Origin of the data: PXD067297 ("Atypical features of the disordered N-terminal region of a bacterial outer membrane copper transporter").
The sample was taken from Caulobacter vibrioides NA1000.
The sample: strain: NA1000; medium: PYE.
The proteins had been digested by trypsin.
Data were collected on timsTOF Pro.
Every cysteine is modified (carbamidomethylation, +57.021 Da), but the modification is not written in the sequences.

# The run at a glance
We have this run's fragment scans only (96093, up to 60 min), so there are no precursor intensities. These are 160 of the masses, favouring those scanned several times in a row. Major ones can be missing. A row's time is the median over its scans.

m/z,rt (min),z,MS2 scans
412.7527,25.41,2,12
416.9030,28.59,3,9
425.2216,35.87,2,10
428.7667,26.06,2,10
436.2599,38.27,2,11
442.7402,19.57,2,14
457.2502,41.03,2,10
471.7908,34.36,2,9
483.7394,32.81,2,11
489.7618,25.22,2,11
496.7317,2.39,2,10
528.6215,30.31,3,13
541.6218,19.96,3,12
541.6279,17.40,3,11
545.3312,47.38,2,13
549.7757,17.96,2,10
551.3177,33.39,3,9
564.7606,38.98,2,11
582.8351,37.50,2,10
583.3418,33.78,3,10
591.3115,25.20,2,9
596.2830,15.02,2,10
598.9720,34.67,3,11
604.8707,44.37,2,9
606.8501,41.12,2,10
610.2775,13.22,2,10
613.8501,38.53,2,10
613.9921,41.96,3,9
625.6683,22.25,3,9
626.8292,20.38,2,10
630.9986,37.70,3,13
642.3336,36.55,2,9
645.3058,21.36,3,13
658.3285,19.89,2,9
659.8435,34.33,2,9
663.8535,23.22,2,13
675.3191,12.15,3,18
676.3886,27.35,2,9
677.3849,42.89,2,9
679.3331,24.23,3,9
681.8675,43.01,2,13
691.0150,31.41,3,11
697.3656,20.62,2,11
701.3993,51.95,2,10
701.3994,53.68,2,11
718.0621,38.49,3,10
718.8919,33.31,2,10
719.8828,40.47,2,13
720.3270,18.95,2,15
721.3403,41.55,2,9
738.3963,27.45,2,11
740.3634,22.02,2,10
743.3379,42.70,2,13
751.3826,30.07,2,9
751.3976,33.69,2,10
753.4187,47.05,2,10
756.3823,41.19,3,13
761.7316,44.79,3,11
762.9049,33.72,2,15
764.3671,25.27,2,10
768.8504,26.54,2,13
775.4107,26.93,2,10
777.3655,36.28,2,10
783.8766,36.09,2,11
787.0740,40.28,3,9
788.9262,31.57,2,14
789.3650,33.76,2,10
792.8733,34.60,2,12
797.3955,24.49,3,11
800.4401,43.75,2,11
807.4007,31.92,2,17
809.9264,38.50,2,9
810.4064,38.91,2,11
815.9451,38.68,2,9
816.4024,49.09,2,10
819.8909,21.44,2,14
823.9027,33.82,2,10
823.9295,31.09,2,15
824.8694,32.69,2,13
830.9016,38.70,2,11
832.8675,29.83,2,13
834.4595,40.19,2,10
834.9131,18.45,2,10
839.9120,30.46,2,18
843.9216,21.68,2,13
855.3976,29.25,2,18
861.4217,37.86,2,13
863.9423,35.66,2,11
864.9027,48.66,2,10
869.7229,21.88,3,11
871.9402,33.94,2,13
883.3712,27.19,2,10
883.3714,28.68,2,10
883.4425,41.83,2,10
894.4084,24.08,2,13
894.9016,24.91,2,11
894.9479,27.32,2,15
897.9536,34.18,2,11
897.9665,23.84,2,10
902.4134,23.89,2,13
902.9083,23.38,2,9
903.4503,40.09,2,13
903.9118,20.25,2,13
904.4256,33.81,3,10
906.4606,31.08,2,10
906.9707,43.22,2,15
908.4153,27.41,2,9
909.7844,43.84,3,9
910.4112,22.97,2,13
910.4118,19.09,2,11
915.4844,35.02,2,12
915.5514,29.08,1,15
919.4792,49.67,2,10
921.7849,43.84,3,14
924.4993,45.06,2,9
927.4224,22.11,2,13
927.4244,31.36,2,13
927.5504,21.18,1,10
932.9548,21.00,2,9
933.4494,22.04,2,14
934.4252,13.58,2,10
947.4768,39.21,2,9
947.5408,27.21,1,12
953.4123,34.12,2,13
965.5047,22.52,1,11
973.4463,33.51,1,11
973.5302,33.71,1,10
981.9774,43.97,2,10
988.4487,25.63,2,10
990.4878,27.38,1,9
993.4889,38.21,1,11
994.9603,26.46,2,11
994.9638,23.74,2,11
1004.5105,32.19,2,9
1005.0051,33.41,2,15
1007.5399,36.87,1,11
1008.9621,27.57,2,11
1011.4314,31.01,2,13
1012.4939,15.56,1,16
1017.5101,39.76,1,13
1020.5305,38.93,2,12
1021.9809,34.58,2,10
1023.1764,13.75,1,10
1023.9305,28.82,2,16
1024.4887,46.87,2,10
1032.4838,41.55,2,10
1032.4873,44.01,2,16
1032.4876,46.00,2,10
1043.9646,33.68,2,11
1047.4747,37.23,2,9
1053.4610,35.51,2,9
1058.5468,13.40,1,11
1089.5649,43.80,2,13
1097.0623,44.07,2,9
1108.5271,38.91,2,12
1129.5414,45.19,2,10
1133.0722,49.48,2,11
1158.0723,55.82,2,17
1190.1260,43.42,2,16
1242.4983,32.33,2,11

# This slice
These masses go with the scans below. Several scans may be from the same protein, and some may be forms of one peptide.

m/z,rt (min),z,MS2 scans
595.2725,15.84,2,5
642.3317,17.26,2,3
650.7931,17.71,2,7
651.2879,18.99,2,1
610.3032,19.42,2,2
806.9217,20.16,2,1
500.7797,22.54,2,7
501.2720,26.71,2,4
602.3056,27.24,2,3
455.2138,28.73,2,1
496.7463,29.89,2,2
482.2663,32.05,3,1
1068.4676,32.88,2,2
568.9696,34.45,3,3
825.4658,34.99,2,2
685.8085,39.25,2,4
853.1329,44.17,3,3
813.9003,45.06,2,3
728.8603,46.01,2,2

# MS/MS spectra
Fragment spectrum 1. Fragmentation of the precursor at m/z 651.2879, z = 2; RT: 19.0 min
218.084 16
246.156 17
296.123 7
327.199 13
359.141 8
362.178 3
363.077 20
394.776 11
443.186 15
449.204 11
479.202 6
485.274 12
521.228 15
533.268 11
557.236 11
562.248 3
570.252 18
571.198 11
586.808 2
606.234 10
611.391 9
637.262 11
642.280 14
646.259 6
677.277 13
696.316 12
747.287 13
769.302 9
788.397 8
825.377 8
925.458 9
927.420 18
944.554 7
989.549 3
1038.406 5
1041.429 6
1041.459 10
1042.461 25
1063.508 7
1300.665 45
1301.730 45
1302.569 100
Identified fragments: y2 (246.156) | y9^2 (521.228) | y5 (533.268) | b5 (606.234) | parent-18^2 (642.280) | b6 (769.302) | y7 (825.377) | b9-18 (1038.406) | y9 (1041.459)
Interpretation: YPN[Deamidated]TEYATDAR
Confidence in the match: 70%
Protein: Outer membrane protein assembly factor BamD (bamD, Q9A6U9), if the peptide is right

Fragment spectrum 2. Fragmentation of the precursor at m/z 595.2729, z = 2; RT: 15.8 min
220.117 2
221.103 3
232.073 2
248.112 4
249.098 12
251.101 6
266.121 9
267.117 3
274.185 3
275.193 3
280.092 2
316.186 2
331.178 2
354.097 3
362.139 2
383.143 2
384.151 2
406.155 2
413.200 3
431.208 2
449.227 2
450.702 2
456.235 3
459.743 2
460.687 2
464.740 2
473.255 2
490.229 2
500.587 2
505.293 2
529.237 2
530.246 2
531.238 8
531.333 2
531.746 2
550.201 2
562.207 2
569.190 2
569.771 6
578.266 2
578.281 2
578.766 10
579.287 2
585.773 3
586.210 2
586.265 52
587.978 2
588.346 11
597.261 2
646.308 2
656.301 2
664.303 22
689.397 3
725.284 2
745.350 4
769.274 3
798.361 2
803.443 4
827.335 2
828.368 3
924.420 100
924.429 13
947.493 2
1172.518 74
Identified fragments: b2-18 (248.112) | b2-17 (249.098) | int. YS (251.101) | b2 (266.121) | y3-17 (431.208) | y8^2 (531.238) | parent-18^2 (586.265) | y5 (664.303) | b6-17 (725.284) | y7 (924.420)
Interpretation: QHPYSEWSR
Confidence in the match: 90%
Protein: Outer membrane protein assembly factor BamD (bamD, Q9A6U9)

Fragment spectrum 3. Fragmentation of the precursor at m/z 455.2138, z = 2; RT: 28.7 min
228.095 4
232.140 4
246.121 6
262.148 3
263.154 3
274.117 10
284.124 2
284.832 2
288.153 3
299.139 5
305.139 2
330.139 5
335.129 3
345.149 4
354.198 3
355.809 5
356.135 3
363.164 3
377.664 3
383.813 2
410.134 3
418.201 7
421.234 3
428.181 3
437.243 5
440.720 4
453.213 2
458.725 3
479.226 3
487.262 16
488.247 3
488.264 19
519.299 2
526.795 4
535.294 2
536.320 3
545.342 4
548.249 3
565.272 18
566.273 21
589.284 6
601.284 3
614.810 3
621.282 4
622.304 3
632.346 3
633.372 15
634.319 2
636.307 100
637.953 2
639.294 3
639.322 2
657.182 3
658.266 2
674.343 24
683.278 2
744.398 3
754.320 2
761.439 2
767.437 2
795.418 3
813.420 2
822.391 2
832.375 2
Identified fragments: y2 (232.140) | a2 (246.121) | b2 (274.117) | y3-17 (330.139) | b3 (345.149) | y4 (418.201) | y5-17 (548.249) | y5 (565.272) | y6 (636.307) | y7 (822.391)
Interpretation: SWAFADGR
Confidence in the match: 99%
Protein: Alpha/beta hydrolase family protein (CCNA_03409, A0A0H3CD12)

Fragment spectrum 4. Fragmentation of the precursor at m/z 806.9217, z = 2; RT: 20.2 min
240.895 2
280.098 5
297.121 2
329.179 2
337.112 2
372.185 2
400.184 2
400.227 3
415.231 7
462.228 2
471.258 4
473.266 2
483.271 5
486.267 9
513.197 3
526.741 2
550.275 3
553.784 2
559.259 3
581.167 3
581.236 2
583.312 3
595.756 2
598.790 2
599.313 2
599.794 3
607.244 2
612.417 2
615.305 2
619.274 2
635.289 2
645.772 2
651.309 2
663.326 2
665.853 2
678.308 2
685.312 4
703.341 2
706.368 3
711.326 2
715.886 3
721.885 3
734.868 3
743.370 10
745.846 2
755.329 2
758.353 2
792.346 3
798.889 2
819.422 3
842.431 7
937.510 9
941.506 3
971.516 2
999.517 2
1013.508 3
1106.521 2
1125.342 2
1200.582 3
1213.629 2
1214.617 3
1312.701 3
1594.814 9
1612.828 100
Identified fragments: b5 (400.227) | y4 (415.231) | y9^2 (471.258) | y5 (486.267) | y12-17^2 (598.790) | b7 (615.305) | y7 (743.370) | y8 (842.431) | y9 (941.506) | a11 (971.516) | b11 (999.517) | y12 (1213.629) | y13 (1312.701) | parent (1612.828)
Interpretation: TAGAVTNGVVEQAPNGK
Confidence in the match: 99%
Protein: Metalloprotease MmpA (mmpA, Q9A710)

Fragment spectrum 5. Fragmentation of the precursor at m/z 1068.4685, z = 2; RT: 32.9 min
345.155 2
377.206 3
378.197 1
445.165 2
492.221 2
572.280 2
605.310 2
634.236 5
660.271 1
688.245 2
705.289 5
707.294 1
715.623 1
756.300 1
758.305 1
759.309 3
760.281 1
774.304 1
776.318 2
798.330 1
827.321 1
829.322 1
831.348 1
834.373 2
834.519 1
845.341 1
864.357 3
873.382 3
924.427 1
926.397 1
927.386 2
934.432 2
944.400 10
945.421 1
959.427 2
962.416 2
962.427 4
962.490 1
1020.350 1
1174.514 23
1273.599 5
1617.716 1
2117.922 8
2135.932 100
Identified fragments: y4 (492.221) | y5 (605.310) | b6 (634.236) | b7-17 (688.245) | b7 (705.289) | b8-18 (758.305) | b8-17 (759.309) | b8 (776.318) | y7 (834.373) | b9-18 (845.341) | y16^2 (873.382) | b10-18 (944.400) | y8-17 (945.421) | y18^2 (959.427) | b10 (962.416) | y8 (962.427) | b12 (1174.514) | y11 (1273.599) | parent (2135.932)
Interpretation: FAGDENAASVPDQNDLDAMR
Confidence in the match: 99%
Protein: Metalloprotease MmpA (mmpA, Q9A710)

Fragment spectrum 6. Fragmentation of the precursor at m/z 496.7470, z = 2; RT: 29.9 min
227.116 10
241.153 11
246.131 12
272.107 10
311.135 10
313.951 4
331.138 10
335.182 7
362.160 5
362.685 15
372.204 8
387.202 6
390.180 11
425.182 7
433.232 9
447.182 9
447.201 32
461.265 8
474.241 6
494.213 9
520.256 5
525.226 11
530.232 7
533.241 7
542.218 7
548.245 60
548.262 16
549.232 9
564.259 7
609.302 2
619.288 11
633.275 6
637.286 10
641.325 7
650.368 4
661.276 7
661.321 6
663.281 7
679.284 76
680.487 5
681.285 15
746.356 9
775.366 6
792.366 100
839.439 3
Identified fragments: y2 (227.116) | y6-18^2 (331.138) | y3 (390.180) | y4 (447.201) | y5-18 (530.232) | y5 (548.245) | y6-18 (661.276) | y6 (679.284) | y7 (792.366)
Interpretation: SILMTGYAH
Confidence in the match: 99%
Protein: Outer membrane protein assembly factor BamD (bamD, Q9A6U9)

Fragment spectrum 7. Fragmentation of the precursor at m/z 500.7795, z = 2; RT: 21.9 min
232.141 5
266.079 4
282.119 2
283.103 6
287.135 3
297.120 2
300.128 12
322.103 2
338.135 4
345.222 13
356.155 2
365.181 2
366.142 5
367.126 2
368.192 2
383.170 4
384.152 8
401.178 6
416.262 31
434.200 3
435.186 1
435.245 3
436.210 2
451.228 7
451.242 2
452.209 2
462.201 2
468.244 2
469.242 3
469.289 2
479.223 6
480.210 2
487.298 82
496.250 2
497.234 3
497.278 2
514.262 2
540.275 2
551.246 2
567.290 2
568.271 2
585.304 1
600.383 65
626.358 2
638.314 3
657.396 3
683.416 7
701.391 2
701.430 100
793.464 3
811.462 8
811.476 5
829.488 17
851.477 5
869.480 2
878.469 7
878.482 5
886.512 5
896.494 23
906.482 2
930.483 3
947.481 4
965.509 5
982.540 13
Identified fragments: y2 (232.141) | b3-18 (282.119) | b3-17 (283.103) | int. GQT (287.135) | b3 (300.128) | y3 (345.222) | b4-18 (383.170) | b4-17 (384.152) | b4 (401.178) | y4 (416.262) | y9-17^2 (435.245) | y5 (487.298) | b5-18 (496.250) | b5-17 (497.234) | b5 (514.262) | b6-18 (567.290) | b6-17 (568.271) | b6 (585.304) | y6 (600.383) | y7-18 (683.416) | y7 (701.430) | y8-18 (811.476) | y8 (829.488) | y9-17 (869.480) | y9 (886.512)
Interpretation: NGQTLAAIGR
Confidence in the match: 99%
Protein: Outer membrane protein assembly factor BamD (bamD, Q9A6U9)

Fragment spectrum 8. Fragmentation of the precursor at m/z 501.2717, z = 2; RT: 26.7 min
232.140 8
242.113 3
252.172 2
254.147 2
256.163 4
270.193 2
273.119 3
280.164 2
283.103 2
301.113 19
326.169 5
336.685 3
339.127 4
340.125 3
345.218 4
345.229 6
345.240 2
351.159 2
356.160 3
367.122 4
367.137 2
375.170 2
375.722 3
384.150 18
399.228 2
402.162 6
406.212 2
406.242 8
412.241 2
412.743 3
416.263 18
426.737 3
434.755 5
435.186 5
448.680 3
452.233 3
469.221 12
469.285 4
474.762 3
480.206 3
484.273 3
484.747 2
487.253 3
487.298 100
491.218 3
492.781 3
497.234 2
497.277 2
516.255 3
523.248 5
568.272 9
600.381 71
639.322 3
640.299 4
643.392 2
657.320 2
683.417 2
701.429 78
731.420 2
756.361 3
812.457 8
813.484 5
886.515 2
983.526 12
Compared with scan 7, this peptide measures about 0.98 Da heavier. The peaks in common include that scan's y2, y3, y4, y5, y6, y7 and y9. Moved by the same mass: that scan's b3 to 301.113, b4 to 402.162.
Identified fragments: y2 (232.140) | int. LAA (256.163) | a3 (273.119) | b3-18 (283.103) | b3 (301.113) | y3 (345.229) | b4-18 (384.150) | y4-17 (399.228) | b4 (402.162) | y8-18^2 (406.242) | y4 (416.263) | y9-18^2 (434.755) | y5 (487.298) | b5-18 (497.234) | b6-18 (568.272) | y6 (600.381) | b7-17 (640.299) | b7 (657.320) | y7-18 (683.417) | y7 (701.429) | y8-17 (812.457) | y9 (886.515)
Interpretation: N[Deamidated]GQTLAAIGR
Confidence in the match: 99%
Protein: Outer membrane protein assembly factor BamD (bamD, Q9A6U9)

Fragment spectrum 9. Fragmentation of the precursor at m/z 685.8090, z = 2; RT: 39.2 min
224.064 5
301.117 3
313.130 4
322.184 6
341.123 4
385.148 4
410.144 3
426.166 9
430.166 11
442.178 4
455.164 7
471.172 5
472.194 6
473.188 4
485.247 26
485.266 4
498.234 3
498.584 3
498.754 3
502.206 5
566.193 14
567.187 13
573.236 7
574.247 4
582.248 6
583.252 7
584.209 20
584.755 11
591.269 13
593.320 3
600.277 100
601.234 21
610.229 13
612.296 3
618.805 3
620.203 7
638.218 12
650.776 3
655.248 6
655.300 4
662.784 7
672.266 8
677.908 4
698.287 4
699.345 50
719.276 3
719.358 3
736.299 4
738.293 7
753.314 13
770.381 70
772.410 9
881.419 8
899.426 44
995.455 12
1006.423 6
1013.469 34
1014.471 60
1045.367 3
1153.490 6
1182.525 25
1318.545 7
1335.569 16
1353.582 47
Identified fragments: y2 (322.184) | b3-17 (341.123) | int. DYF (426.166) | b4-17 (455.164) | b4 (472.194) | y3 (485.247) | y8-18^2 (498.234) | a5 (573.236) | y4-17 (583.252) | b5-17 (584.209) | y9-18^2 (591.269) | y4 (600.277) | b5 (601.234) | b6-17 (655.248) | b6 (672.266) | y5 (699.345) | y6 (770.381) | y7-18 (881.419) | y7 (899.426) | y8-18 (995.455) | y8 (1013.469) | y9-17 (1182.525)
Interpretation: GNWNEAVDYFR
Confidence in the match: 99%
Protein: Outer membrane protein assembly factor BamD (bamD, Q9A6U9)

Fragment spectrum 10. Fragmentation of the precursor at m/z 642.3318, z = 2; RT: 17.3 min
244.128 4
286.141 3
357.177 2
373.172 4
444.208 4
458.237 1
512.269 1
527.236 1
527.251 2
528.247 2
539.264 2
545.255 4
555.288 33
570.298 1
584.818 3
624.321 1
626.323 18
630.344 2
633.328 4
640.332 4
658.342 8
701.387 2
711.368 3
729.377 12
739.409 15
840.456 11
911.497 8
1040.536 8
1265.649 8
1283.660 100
Identified fragments: b2 (244.128) | b3 (373.172) | b4 (444.208) | y4 (458.237) | b5-18 (527.251) | b5 (545.255) | y5 (555.288) | y11^2 (584.818) | y6 (626.323) | a6 (630.344) | parent-18^2 (633.328) | b6-18 (640.332) | b6 (658.342) | a7 (701.387) | b7-18 (711.368) | b7 (729.377) | y7 (739.409) | y8 (840.456) | y9 (911.497) | y10 (1040.536) | parent (1283.660)
Interpretation: DKEATLAPPGER
Confidence in the match: 99%
Protein: Outer membrane protein assembly factor BamD (bamD, Q9A6U9)

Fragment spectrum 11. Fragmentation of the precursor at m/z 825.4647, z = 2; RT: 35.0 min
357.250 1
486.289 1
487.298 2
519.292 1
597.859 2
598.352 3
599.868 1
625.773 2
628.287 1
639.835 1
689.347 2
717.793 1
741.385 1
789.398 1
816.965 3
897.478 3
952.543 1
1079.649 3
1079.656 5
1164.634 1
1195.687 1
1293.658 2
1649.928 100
Identified fragments: y3 (357.250) | y4 (486.289) | b6 (628.287) | b7 (741.385) | parent-17^2 (816.965) | b8 (897.478) | y10 (1079.656) | b11 (1164.634) | b12 (1293.658) | parent (1649.928)
Interpretation: LLNDN[Deamidated]GLRPAVEPLK
Confidence in the match: 70%
Runners-up: LLN[Deamidated]DNGLRPAVEPLK, probability 15%
Positional isomers that this scan does not fully resolve.
Protein: Outer membrane protein assembly factor BamD (bamD, Q9A6U9)

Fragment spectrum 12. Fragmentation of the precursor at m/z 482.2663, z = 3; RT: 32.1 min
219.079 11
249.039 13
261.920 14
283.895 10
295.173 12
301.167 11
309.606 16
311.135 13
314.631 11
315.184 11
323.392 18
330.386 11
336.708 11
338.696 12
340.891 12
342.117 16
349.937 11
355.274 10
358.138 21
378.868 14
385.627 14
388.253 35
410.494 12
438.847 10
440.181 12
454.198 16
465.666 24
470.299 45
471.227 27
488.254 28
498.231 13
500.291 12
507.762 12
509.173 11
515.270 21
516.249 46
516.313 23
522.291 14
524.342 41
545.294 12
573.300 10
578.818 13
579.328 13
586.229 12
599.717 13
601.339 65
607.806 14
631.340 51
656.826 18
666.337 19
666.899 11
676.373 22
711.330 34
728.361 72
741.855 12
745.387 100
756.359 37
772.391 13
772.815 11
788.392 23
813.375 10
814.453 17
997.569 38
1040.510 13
Identified fragments: b5^2 (301.167) | b3 (355.274) | int. NDQ (358.138) | y4 (388.253) | b4 (470.299) | y9^2 (488.254) | y5 (516.313) | b5 (601.339) | y6 (631.340) | y7-17 (728.361) | y7 (745.387) | b7 (814.453) | b9-17 (1040.510)
Interpretation: LKIDMVNDQLAGK
Confidence in the match: 99%
Protein: Outer membrane protein assembly factor BamD (bamD, Q9A6U9)

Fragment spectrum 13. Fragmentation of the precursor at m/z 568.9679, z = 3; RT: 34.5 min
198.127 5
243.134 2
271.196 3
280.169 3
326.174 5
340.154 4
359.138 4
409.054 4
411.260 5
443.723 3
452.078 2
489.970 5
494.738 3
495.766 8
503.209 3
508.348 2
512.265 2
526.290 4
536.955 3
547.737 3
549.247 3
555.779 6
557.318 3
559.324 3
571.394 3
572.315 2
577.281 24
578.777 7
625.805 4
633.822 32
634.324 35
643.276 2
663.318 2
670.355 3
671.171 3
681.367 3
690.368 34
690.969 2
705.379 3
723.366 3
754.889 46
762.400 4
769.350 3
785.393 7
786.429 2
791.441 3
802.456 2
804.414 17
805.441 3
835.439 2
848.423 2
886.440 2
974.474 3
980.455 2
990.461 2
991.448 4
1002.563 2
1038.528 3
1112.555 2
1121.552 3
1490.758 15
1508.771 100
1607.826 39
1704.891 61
Identified fragments: int. EL (243.134) | y4^2 (280.169) | b3 (326.174) | y8-17^2 (443.723) | y4 (559.324) | y10^2 (577.281) | y11^2 (633.822) | y11^2 M+1 (634.324) | y12-18^2 (681.367) | y12^2 (690.368) | y13^2 (754.889) | y7-17 (785.393) | y14^2 (804.414) | y8-17 (886.440) | y13-18 (1490.758) | y13 (1508.771) | y14 (1607.826) | parent (1704.891)
Interpretation: PVELLYSTGADRLDR
Confidence in the match: 90%
Protein: Outer membrane protein assembly factor BamD (bamD, Q9A6U9)

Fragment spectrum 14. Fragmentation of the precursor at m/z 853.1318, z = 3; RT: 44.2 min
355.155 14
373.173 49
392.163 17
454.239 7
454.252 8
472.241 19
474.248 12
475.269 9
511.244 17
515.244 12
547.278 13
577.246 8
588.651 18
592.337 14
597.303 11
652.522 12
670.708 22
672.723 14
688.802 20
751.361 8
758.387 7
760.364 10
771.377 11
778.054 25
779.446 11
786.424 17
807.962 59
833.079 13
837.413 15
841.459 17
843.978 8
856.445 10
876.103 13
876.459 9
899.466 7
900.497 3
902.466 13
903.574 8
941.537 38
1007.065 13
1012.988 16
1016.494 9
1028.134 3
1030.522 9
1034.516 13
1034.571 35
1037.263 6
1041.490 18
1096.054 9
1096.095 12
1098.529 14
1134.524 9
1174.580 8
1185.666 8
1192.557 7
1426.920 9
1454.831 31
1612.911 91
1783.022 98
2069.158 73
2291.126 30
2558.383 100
Identified fragments: b4-18 (373.173) | b5-18 (472.241) | b6 (547.278) | b9-18 (856.445) | y20^2 (941.537) | b23-18^2 (1034.516) | y22^2 (1034.571) | y15 (1454.831) | y17 (1612.911) | y19 (1783.022)
Interpretation: TSTTVGEVVAGTPAAAAGFKPGDVILK
Confidence in the match: 60%
Protein: Metalloprotease MmpA (mmpA, Q9A710), if the peptide is right

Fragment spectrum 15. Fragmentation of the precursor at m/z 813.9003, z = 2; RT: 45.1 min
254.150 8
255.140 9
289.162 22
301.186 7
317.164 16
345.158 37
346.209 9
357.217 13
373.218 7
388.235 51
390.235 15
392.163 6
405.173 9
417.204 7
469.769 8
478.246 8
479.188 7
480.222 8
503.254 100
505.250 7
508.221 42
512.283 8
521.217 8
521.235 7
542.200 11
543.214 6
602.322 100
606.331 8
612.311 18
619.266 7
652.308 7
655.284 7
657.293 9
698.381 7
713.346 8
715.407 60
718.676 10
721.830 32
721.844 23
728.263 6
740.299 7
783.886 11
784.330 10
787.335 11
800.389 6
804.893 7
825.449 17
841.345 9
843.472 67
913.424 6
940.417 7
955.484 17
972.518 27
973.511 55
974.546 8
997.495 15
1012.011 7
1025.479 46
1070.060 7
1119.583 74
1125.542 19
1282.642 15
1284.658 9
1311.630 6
Identified fragments: y2 (289.162) | a3 (317.164) | b3 (345.158) | y3 (388.235) | y8-17^2 (478.246) | y4 (503.254) | b4 (508.221) | y5 (602.322) | b5 (655.284) | y6-17 (698.381) | y6 (715.407) | y11^2 (721.844) | b6 (784.330) | parent-18^2 (804.893) | y7-18 (825.449) | y7 (843.472) | y8-17 (955.484) | y8 (972.518) | b8 (1025.479) | y9 (1119.583) | y10 (1282.642)
Interpretation: AICYFEQIVDVNR
Confidence in the match: 99%
Protein: Outer membrane protein assembly factor BamD (bamD, Q9A6U9)

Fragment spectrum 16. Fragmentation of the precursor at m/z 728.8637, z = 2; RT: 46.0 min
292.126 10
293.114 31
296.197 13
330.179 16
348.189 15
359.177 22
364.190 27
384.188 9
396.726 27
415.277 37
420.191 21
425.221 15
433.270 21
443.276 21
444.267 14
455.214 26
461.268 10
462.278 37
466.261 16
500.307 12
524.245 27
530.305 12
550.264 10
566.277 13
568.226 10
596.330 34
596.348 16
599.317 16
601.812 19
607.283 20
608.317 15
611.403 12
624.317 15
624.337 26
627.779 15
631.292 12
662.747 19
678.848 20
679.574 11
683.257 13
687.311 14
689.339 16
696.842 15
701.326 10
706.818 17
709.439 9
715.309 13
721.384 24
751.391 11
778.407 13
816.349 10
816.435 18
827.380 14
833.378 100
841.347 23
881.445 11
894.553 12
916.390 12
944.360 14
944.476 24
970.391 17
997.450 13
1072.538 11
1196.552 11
Identified fragments: y2-18 (292.126) | y2-17 (293.114) | b3-18 (330.179) | b3 (348.189) | b4 (461.268) | int. PGNPSA (524.245) | b5 (624.337) | b6 (721.384) | b7 (778.407) | y8-17 (816.349) | y8 (833.378) | y11 (1196.552)
Interpretation: FISLYPGNPSAQY
Confidence in the match: 99%
Protein: Outer membrane protein assembly factor BamD (bamD, Q9A6U9)

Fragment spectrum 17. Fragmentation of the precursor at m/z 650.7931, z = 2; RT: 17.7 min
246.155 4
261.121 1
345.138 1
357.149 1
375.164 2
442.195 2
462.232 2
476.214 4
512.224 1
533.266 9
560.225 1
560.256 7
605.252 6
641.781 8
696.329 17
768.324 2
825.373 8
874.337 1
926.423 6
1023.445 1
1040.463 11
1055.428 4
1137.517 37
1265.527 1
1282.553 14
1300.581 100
Identified fragments: y2 (246.155) | b2 (261.121) | int. NTE (345.138) | b3-18 (357.149) | b3 (375.164) | int. PNTE (442.195) | y4 (462.232) | b4 (476.214) | y9-17^2 (512.224) | y5 (533.266) | y10-18^2 (560.256) | b5 (605.252) | parent-18^2 (641.781) | y6 (696.329) | b6 (768.324) | y7 (825.373) | y8 (926.423) | y9-17 (1023.445) | y9 (1040.463) | b9 (1055.428) | y10 (1137.517) | parent (1300.581)
Interpretation: YPNTEYATDAR
Confidence in the match: 99%
Protein: Outer membrane protein assembly factor BamD (bamD, Q9A6U9)

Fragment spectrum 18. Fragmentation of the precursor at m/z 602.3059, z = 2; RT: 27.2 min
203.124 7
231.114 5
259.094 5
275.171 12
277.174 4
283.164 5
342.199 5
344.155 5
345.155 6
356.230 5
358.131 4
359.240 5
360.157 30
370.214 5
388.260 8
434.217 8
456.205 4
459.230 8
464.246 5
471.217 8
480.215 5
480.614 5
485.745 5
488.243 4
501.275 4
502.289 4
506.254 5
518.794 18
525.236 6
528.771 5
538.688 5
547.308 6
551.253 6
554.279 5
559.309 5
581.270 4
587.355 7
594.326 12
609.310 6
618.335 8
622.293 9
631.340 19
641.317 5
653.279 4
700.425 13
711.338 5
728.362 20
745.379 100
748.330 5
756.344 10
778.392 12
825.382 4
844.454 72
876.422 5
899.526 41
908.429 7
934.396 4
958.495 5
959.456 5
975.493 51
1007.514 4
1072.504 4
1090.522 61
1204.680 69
Relative to scan 12, this peptide measures about 241.18 Da lighter. Recurring here: that scan's y4, y6, y7 and y9^2. Moved by the same mass: that scan's b5 to 360.157 (b3 here).
Identified fragments: int. MV (231.114) | y3 (275.171) | b3 (360.157) | y4 (388.260) | b4 (459.230) | int. NDQL (471.217) | y9^2 (488.243) | y6 (631.340) | y7-17 (728.362) | y7 (745.379) | y8 (844.454) | y9 (975.493) | y10-18 (1072.504) | y10 (1090.522)
Interpretation: IDMVNDQLAGK
Confidence in the match: 99%
Protein: Outer membrane protein assembly factor BamD (bamD, Q9A6U9)

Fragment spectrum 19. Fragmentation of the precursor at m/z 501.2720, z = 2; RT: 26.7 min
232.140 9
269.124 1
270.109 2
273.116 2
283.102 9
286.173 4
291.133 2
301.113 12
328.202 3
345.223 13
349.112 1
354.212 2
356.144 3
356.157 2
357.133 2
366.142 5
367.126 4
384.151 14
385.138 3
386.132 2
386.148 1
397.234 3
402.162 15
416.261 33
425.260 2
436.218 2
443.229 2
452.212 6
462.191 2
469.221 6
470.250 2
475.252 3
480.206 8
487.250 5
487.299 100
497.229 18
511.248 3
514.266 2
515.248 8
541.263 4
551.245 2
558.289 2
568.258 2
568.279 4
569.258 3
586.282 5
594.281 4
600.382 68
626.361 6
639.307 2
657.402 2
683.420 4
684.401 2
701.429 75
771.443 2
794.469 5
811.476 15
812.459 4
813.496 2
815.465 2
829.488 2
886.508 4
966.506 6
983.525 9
The same precursor as scan 8 and at about the same time. Recurring here: that scan's b4, y2, y3, y4, y5, y6, y7 and y9.
Identified fragments: y2 (232.140) | a3 (273.116) | b3-18 (283.102) | int. TLA (286.173) | b3 (301.113) | y3 (345.223) | b4-18 (384.151) | b4-17 (385.138) | b4 (402.162) | y4 (416.261) | a5 (487.250) | y5 (487.299) | b5 (515.248) | a6 (558.289) | b6-17 (569.258) | b6 (586.282) | y6 (600.382) | b7-18 (639.307) | y7-18 (683.420) | y7-17 (684.401) | y7 (701.429) | y8-18 (811.476) | y8-17 (812.459) | y8 (829.488) | y9 (886.508)
Interpretation: N[Deamidated]GQTLAAIGR
Confidence in the match: 99%
Protein: Outer membrane protein assembly factor BamD (bamD, Q9A6U9)

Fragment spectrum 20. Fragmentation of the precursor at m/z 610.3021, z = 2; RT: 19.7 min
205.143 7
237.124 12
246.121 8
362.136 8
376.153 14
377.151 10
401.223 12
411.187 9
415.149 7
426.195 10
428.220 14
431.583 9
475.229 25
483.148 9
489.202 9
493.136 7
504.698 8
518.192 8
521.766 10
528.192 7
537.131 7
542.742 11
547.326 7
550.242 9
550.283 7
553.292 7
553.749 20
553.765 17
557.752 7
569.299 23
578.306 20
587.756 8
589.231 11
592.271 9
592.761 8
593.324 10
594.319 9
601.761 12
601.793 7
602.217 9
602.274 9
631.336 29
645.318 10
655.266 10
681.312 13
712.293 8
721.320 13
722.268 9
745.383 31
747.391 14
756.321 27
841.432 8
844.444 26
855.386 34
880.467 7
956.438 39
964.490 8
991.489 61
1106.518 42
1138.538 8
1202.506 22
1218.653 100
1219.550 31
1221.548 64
Relative to scan 18, this peptide measures about 15.99 Da heavier. Recurring here: scan 18's y6, y7 and y8. Shifted by that mass: scan 18's b3 to 376.153, b4 to 475.229, y9 to 991.489, y10 to 1106.518.
Identified fragments: int. DM[Oxidation]V (362.136) | b3 (376.153) | b4 (475.229) | y10^2 (553.765) | parent-64^2 (578.306) | parent-17^2 (601.793) | y6 (631.336) | y7 (745.383) | y8 (844.444) | y9 (991.489) | y10 (1106.518)
Interpretation: IDM[Oxidation]VNDQLAGK
Confidence in the match: 99%
Protein: Outer membrane protein assembly factor BamD (bamD, Q9A6U9)
Probably co-isolated: TYTVTDDSYR (2+), giving y5 (655.266) | b6 (681.312) | y6 (756.321) | y7 (855.386) | y8 (956.438)

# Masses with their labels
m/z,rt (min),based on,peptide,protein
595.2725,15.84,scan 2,QHPYSEWSR,bamD
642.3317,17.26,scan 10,DKEATLAPPGER,bamD
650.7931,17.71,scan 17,YPNTEYATDAR,bamD
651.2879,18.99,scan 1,YPN[Deamidated]TEYATDAR (uncertain),"bamD, if the peptide is right"
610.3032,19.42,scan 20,IDM[Oxidation]VNDQLAGK,bamD
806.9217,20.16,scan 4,TAGAVTNGVVEQAPNGK,mmpA
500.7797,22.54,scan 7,NGQTLAAIGR,bamD
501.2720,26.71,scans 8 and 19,N[Deamidated]GQTLAAIGR,bamD
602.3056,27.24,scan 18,IDMVNDQLAGK,bamD
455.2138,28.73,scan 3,SWAFADGR,Alpha/beta hydrolase family protein (A0A0H3CD12)
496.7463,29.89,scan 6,SILMTGYAH,bamD
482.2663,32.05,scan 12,LKIDMVNDQLAGK,bamD
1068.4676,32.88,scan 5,FAGDENAASVPDQNDLDAMR,mmpA
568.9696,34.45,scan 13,PVELLYSTGADRLDR,bamD
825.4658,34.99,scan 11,LLNDN[Deamidated]GLRPAVEPLK (site uncertain),bamD
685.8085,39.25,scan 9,GNWNEAVDYFR,bamD
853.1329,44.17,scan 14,TSTTVGEVVAGTPAAAAGFKPGDVILK (uncertain),"mmpA, if the peptide is right"
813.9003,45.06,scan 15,AICYFEQIVDVNR,bamD
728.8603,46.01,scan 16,FISLYPGNPSAQY,bamD

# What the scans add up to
- Scans 2, 6, 7, 8, 9, 10, 11, 12, 13, 15, 16, 17, 18, 19 and 20: 12 peptides of Outer membrane protein assembly factor BamD (bamD, Q9A6U9). These scans cover residues 40-65, 70-78, 80-88, 104-116, 122-134, 153-176, 187-196, 253-267 and 282-293 of its 305 residues. Scan 1 may belong here too.
- Scans 4 and 5: 2 peptides of Metalloprotease MmpA (mmpA, Q9A710). These scans cover residues 72-91 and 290-306 of its 398 residues. Scan 14 may belong here too.